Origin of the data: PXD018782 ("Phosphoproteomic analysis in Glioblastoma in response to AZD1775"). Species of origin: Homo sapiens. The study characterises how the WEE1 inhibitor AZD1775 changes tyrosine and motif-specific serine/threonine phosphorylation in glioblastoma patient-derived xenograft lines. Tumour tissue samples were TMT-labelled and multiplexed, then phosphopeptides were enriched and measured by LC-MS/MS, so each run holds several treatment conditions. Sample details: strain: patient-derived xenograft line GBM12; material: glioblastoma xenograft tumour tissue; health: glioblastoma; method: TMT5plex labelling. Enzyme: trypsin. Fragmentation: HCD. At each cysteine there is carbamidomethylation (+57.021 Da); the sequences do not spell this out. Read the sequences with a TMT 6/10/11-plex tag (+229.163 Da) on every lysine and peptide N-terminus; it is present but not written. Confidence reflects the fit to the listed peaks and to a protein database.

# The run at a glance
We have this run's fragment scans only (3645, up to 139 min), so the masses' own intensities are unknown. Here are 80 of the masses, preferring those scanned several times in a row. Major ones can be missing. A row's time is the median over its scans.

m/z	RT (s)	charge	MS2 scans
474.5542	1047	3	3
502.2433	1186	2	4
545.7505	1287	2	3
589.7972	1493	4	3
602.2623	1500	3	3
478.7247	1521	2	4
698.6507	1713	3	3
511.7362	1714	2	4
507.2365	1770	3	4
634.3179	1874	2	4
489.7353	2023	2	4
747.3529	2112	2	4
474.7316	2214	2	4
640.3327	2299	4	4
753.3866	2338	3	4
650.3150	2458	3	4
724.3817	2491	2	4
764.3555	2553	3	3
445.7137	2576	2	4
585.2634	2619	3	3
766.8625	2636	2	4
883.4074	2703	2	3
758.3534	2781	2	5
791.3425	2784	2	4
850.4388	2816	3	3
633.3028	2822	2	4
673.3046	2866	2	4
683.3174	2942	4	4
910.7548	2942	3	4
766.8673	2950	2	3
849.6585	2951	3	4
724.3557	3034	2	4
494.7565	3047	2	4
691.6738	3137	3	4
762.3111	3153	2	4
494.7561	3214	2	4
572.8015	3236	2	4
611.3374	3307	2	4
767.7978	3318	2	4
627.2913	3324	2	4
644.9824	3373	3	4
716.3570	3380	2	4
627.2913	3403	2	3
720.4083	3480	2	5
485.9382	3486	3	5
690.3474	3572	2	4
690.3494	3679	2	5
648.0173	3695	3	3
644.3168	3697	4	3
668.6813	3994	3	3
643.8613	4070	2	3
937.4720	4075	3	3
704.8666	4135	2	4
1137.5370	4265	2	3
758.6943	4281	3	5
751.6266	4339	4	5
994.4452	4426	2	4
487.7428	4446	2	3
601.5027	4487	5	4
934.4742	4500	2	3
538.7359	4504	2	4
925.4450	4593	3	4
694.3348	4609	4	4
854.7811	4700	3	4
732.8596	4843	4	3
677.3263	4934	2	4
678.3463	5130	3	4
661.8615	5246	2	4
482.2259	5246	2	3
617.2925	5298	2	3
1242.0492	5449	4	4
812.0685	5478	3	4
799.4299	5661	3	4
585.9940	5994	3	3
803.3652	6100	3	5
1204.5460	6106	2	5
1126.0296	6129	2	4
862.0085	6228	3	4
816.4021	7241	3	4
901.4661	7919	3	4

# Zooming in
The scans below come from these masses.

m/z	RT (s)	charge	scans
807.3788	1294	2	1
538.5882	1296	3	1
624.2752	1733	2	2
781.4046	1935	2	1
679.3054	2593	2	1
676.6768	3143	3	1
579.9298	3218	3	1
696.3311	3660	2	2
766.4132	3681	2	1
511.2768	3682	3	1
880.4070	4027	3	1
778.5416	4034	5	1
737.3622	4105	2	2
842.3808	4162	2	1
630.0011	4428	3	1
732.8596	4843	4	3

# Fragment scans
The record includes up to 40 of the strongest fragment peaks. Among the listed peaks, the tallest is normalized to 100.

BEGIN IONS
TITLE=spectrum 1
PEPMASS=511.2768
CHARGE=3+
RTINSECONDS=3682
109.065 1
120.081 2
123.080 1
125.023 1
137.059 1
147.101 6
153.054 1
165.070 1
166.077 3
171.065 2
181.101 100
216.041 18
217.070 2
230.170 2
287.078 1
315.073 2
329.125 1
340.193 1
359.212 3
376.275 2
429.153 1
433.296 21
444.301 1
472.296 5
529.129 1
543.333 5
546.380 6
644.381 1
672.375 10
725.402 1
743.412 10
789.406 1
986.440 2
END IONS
Peptide candidates:
- EIAEAY[Phospho]LGK | 0.99
Peak identities: y1 = 376.275; y2 = 433.296; y3 = 546.380; y4 = 789.406; b1 = 359.212; b2 = 472.296; b3 = 543.333; b4 = 672.375; b5 = 743.412; b6 = 986.440; b5-H2O = 725.402; a2 = 444.301; a4 = 644.381; immonium Y(ph) = 216.041; tag ion = 230.170

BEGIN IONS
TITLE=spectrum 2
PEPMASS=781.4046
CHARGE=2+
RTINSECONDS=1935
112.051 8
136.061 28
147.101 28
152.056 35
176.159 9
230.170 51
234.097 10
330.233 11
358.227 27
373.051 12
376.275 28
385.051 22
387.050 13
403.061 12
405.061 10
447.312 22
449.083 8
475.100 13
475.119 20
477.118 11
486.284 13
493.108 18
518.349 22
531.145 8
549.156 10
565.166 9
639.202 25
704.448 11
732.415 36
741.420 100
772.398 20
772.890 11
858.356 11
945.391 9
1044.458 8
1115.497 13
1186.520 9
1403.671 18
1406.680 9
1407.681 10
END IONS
Peptide candidates:
- QQY[Phospho]ESVAAK | 0.99
Peak identities: y1 = 376.275; y2 = 447.312; y3 = 518.349; y5 = 704.448; b1 = 358.227; b2 = 486.284; b4 = 858.356; b5 = 945.391; b6 = 1044.458; b7 = 1115.497; a1 = 330.233; prec-H3PO4++ = 732.415; prec-H2O++ = 772.398; prec-NH3++ = 772.890; tag ion = 230.170

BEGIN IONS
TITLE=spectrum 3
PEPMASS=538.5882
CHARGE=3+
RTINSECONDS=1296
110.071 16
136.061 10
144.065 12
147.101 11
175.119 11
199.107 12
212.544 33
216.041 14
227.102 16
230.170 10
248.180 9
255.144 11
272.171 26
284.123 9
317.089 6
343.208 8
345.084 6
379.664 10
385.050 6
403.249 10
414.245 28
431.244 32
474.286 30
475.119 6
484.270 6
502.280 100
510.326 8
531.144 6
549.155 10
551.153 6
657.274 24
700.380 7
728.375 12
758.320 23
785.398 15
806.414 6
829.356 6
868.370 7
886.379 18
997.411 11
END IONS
Peptide candidates:
- GGSAPEGATY[Phospho]AAPR | 0.99
Peak identities: y1 = 175.119; y2 = 272.171; y3 = 343.208; y4 = 414.245; y5 = 657.274; y6 = 758.320; y6++ = 379.664; y7 = 829.356; y8 = 886.379; b3 = 431.244; b4 = 502.280; b6 = 728.375; b7 = 785.398; y2-NH3 = 255.144; y8-H2O = 868.370; y9-H2O = 997.411; b4-H2O = 484.270; a3 = 403.249; a4 = 474.286; a6 = 700.380; PE-CO internal = 199.107; PE internal = 227.102; PEG internal = 284.123; TY[Phospho]-CO internal = 317.089; TY[Phospho] internal = 345.084; immonium Y(ph) = 216.041; tag ion = 230.170

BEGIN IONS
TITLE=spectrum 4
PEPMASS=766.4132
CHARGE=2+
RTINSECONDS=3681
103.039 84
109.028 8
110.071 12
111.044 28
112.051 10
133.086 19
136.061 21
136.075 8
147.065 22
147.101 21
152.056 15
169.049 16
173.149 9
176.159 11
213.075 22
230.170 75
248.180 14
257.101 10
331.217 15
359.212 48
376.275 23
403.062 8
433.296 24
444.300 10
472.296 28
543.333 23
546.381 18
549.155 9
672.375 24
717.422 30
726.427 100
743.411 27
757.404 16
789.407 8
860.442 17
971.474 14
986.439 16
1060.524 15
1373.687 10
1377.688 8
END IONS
Same neutral mass as scan 1, in a different charge state and at about the same time. Shared peaks include that scan's b3, b4, b5, b6, y1, y2, y3 and y4.
Peptide candidates:
- EIAEAY[Phospho]LGK | 0.99
Peak identities: y1 = 376.275; y2 = 433.296; y3 = 546.381; y4 = 789.407; y5 = 860.442; y7 = 1060.524; b1 = 359.212; b2 = 472.296; b3 = 543.333; b4 = 672.375; b5 = 743.411; b6 = 986.439; y6-H2O = 971.474; a1 = 331.217; a2 = 444.300; prec-H3PO4++ = 717.422; prec-H2O++ = 757.404; immonium Y = 136.075; tag ion = 230.170

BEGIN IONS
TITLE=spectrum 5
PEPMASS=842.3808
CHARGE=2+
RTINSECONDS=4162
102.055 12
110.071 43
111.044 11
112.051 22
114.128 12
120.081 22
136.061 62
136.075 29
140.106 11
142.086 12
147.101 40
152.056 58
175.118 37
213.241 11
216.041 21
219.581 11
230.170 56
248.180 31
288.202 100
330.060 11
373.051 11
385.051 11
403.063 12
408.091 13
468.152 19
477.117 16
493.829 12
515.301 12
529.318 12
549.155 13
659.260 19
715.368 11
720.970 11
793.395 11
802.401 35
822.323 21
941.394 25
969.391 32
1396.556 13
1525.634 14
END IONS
Peptide candidates:
- Y[Phospho]GEYFPGTGDLR | 0.80
- YGEY[Phospho]FPGTGDLR | 0.10
Localization is not certain.
Peak identities (best match): y1 = 175.118; y2 = 288.202; y7 = 715.368; b3 = 659.260; b4 = 822.323; b5 = 969.391; b10 = 1396.556; a5 = 941.394; prec-H3PO4++ = 793.395; immonium E = 102.055; immonium F = 120.081; immonium Y = 136.075; immonium Y(ph) = 216.041; tag ion = 230.170

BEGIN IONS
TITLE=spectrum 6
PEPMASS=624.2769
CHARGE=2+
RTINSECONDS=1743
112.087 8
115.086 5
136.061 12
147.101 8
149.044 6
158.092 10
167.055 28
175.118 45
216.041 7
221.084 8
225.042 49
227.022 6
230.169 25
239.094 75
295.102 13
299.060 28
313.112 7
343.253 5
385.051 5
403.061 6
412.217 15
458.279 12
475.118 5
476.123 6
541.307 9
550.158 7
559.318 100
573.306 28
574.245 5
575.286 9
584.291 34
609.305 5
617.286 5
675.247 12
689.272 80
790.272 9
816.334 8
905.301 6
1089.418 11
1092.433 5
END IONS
Peptide candidates:
- LDDY[Phospho]QER | 0.99
Peak identities: y1 = 175.118; y4 = 675.247; y5 = 790.272; y6 = 905.301; b1 = 343.253; b2 = 458.279; b3 = 573.306; b4 = 816.334; y1-NH3 = 158.092; prec-H3PO4++ = 575.286; immonium R-NH3 = 112.087; immonium Y(ph) = 216.041; tag ion = 230.169

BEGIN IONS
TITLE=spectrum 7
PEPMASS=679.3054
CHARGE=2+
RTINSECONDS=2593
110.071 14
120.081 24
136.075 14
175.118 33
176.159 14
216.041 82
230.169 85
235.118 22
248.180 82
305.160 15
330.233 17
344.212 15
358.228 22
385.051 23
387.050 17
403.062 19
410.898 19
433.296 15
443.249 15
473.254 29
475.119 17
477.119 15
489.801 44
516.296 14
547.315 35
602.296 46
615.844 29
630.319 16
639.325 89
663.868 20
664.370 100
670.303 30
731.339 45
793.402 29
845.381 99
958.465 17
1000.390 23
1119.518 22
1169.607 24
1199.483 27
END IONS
Peptide candidates:
- QGTYGGY[Phospho]FR | 0.75
- QGTY[Phospho]GGYFR | 0.10
Localization is not certain.
Peak identities (best match): y1 = 175.118; y8 = 1000.390; b1 = 358.228; b3 = 516.296; b6 = 793.402; y2-NH3 = 305.160; a1 = 330.233; prec-H3PO4++ = 630.319; prec-H2O++ = 670.303; immonium F = 120.081; immonium Y = 136.075; immonium Y(ph) = 216.041; tag ion = 230.169

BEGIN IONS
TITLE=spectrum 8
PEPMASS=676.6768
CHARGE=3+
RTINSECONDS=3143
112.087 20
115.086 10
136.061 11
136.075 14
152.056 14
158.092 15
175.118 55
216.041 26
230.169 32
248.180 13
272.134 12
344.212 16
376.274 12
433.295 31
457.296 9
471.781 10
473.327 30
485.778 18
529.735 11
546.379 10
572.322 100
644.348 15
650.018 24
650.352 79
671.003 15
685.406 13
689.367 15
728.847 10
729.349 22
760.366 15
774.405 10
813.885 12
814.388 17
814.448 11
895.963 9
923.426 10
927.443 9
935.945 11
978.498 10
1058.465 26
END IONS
Peptide candidates:
- NLDIERPTY[Phospho]TNLNR | 0.98
Peak identities: y1 = 175.118; y8 = 1058.465; y8++ = 529.735; y11++ = 728.847; b1 = 344.212; b2 = 457.296; b3 = 572.322; b4 = 685.406; b5 = 814.448; b6++ = 485.778; b11++ = 813.885; b13++ = 927.443; y1-NH3 = 158.092; y2-NH3 = 272.134; prec-NH3+++ = 671.003; immonium R-NH3 = 112.087; immonium Y = 136.075; immonium Y(ph) = 216.041; tag ion = 230.169; b11++ 13C = 814.388

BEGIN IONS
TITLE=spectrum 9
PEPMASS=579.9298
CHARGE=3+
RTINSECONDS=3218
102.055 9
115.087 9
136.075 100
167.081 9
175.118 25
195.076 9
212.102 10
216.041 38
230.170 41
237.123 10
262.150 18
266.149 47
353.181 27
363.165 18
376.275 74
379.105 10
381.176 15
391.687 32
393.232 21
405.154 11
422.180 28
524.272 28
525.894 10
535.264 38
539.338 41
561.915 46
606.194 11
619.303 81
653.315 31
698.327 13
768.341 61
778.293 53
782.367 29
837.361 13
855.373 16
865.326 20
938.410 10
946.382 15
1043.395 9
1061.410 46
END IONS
Peptide candidates:
- YMEDSTYY[Phospho]K | 0.60
- YMEDSTY[Phospho]YK | 0.35
Localization is not certain.
Peak identities (best match): y1 = 376.275; y2 = 619.303; y3 = 782.367; y3++ = 391.687; b1 = 393.232; b2 = 524.272; b3 = 653.315; b4 = 768.341; b5 = 855.373; b5-H2O = 837.361; b6-H2O = 938.410; immonium E = 102.055; immonium Y = 136.075; immonium Y(ph) = 216.041; tag ion = 230.170

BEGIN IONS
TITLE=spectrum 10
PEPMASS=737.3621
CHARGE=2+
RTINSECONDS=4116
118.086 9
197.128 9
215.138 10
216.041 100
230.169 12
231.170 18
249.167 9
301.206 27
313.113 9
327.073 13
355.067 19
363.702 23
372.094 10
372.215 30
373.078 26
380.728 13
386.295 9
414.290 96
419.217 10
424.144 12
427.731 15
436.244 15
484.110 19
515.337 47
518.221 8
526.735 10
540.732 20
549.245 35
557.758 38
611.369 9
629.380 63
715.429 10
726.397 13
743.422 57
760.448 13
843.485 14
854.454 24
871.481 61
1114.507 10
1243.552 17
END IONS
Peptide candidates:
- AITNNQY[Phospho]EIV | 0.99
Peak identities: y1 = 118.086; y2 = 231.170; b1 = 301.206; b2 = 414.290; b3 = 515.337; b4 = 629.380; b5 = 743.422; b6 = 871.481; b7 = 1114.507; b8 = 1243.552; b4-H2O = 611.369; b5-NH3 = 726.397; b6-NH3 = 854.454; a2 = 386.295; a5 = 715.429; a6 = 843.485; IT-H2O internal = 197.128; IT internal = 215.138; Y[Phospho]E-H2O internal = 355.067; QY[Phospho] internal = 372.094; Y[Phospho]E internal = 373.078; immonium Y(ph) = 216.041; tag ion = 230.169

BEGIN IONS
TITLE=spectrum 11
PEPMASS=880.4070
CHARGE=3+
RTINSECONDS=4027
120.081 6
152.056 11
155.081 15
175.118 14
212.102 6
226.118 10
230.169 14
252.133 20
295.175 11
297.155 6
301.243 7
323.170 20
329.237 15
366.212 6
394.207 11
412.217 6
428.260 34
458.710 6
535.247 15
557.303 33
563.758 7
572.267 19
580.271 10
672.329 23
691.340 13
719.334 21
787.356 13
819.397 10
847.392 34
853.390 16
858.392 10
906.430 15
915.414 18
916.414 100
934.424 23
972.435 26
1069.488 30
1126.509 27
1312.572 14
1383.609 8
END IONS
Peptide candidates:
- VY[Phospho]FQSPPGAAGEGPGGADDEGPVR | 0.99
Peak identities: y1 = 175.118; y4 = 428.260; y5 = 557.303; y6 = 672.329; y7 = 787.356; y8 = 858.392; y9 = 915.414; y10 = 972.435; y11 = 1069.488; y11++ = 535.247; y12 = 1126.509; y12++ = 563.758; y14 = 1312.572; y15 = 1383.609; y19++ = 853.390; b1 = 329.237; b2 = 572.267; b3 = 719.334; b4 = 847.392; b5 = 934.424; b5-H2O = 916.414; a1 = 301.243; a3 = 691.340; a4 = 819.397; a5 = 906.430; PG internal = 155.081; GPG internal = 212.102; PGA internal = 226.118; PPG internal = 252.133; PGAA internal = 297.155; PPGA internal = 323.170; PPGAA internal = 394.207; immonium F = 120.081; tag ion = 230.169

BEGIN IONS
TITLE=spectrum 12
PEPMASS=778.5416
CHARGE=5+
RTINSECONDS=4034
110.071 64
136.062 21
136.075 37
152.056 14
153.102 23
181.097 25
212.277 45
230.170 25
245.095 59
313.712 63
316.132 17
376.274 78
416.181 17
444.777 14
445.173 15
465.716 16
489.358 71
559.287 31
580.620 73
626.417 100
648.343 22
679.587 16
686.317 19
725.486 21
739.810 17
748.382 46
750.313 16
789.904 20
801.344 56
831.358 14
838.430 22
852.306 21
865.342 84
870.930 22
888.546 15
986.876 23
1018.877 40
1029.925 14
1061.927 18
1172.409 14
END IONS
Peptide candidates:
- EM[Oxidation]EDDPAGHHNEY[Phospho]EGIPM[Oxidation]AEEYDYVHLK | 0.85
- something else | 0.15
Peak identities: y1 = 376.274; y2 = 489.358; y3 = 626.417; y3++ = 313.712; y4 = 725.486; y5 = 888.546; y5++ = 444.777; y8++ = 648.343; y10++ = 748.382; y12+++ = 580.620; b4 = 750.313; b5 = 865.342; b11++ = 739.810; b15++ = 1018.877; b15+++ = 679.587; b4-CH4SO = 686.317; b5-CH4SO = 801.344; PM[Oxidation] internal = 245.095; PM[Oxidation]A internal = 316.132; PM[Oxidation]AE internal = 445.173; immonium H = 110.071; immonium Y = 136.075; tag ion = 230.170

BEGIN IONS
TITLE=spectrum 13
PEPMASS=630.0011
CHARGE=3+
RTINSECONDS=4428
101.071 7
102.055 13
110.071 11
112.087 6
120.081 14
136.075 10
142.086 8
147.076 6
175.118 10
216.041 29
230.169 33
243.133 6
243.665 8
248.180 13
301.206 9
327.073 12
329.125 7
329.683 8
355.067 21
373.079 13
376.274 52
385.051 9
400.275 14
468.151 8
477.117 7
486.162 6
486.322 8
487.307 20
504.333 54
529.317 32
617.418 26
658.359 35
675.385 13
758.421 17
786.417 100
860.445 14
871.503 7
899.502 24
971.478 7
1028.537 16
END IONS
Peptide candidates:
- AVEEQIEY[Phospho]LQK | 0.99
Peak identities: y1 = 376.274; y2 = 504.333; y3 = 617.418; y4 = 860.445; b1 = 301.206; b2 = 400.275; b3 = 529.317; b4 = 658.359; b5 = 786.417; b6 = 899.502; b7 = 1028.537; y2-H2O = 486.322; y2-NH3 = 487.307; y5-H2O = 971.478; a5 = 758.421; a6 = 871.503; IE internal = 243.133; EY[Phospho]-H2O internal = 355.067; EY[Phospho] internal = 373.079; IEY[Phospho]-H2O internal = 468.151; IEY[Phospho] internal = 486.162; immonium Q = 101.071; immonium E = 102.055; immonium Y = 136.075; immonium Y(ph) = 216.041; tag ion = 230.169

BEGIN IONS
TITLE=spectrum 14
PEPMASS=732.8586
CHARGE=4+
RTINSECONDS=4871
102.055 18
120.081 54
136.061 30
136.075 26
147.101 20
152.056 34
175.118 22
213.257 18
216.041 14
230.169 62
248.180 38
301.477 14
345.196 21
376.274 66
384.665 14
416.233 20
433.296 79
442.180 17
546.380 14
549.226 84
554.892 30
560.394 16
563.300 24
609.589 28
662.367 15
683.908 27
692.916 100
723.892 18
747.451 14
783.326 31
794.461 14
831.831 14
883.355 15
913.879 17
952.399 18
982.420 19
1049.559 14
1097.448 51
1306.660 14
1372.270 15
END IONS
Peptide candidates:
- SHY[Phospho]ADVDPENQNFLLESNLGK | 0.99
Peak identities: y1 = 376.274; y2 = 433.296; y3 = 546.380; y5 = 747.451; b4++ = 384.665; b5 = 883.355; b5++ = 442.180; b6 = 982.420; b7 = 1097.448; b7++ = 549.226; b11++ = 783.326; b13++ = 913.879; b12-NH3++ = 831.831; immonium E = 102.055; immonium F = 120.081; immonium Y = 136.075; immonium Y(ph) = 216.041; tag ion = 230.169

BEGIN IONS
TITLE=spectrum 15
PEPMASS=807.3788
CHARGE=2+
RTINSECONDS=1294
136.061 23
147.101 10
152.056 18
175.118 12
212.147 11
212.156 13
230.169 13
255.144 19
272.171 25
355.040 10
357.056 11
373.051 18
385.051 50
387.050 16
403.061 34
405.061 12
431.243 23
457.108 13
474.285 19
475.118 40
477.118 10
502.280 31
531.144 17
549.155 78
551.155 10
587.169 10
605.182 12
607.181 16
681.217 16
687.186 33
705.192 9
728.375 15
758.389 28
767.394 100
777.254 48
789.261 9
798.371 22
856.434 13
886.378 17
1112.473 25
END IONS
Same neutral mass as scan 3, at another charge and at about the same time. Shared peaks include scan 3's b3, b4, b6, y1, y2 and y8.
Peptide candidates:
- GGSAPEGATY[Phospho]AAPR | 0.90
Peak identities: y1 = 175.118; y2 = 272.171; y8 = 886.378; y10 = 1112.473; b3 = 431.243; b4 = 502.280; b6 = 728.375; b8 = 856.434; y2-NH3 = 255.144; a4 = 474.285; prec-H3PO4++ = 758.389; prec-H2O++ = 798.371; tag ion = 230.169

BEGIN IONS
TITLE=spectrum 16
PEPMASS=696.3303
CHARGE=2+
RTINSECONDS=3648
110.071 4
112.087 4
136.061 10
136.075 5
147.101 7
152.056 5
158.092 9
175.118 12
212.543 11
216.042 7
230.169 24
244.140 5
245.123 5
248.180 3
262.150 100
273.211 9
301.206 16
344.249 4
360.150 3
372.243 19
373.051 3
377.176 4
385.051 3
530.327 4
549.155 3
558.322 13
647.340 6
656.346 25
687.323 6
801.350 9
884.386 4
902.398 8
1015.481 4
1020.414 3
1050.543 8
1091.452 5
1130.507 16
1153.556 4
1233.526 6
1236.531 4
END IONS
Peptide candidates:
- AAWY[Phospho]TIDSR | 0.99
Peak identities: y1 = 175.118; y2 = 262.150; y3 = 377.176; y7 = 1020.414; y8 = 1091.452; b1 = 301.206; b2 = 372.243; b3 = 558.322; b4 = 801.350; b5 = 902.398; b6 = 1015.481; b7 = 1130.507; y1-NH3 = 158.092; y2-H2O = 244.140; y2-NH3 = 245.123; y3-NH3 = 360.150; b5-H2O = 884.386; a1 = 273.211; a2 = 344.249; a3 = 530.327; prec-H3PO4++ = 647.340; prec-H2O++ = 687.323; immonium R-NH3 = 112.087; immonium Y = 136.075; immonium Y(ph) = 216.042; tag ion = 230.169

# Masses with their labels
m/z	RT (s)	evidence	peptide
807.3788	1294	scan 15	GGSAPEGATY[Phospho]AAPR
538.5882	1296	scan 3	GGSAPEGATY[Phospho]AAPR
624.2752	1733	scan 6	LDDY[Phospho]QER
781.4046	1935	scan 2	QQY[Phospho]ESVAAK
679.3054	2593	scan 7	QGTYGGY[Phospho]FR (site uncertain)
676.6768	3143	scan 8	NLDIERPTY[Phospho]TNLNR
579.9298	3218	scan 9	YMEDSTYY[Phospho]K (site uncertain)
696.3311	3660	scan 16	AAWY[Phospho]TIDSR
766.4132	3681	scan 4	EIAEAY[Phospho]LGK
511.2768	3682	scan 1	EIAEAY[Phospho]LGK
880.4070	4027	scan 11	VY[Phospho]FQSPPGAAGEGPGGADDEGPVR
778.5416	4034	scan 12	EM[Oxidation]EDDPAGHHNEY[Phospho]EGIPM[Oxidation]AEEYDYVHLK
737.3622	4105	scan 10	AITNNQY[Phospho]EIV
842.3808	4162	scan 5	Y[Phospho]GEYFPGTGDLR (site uncertain)
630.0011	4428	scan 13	AVEEQIEY[Phospho]LQK
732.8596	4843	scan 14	SHY[Phospho]ADVDPENQNFLLESNLGK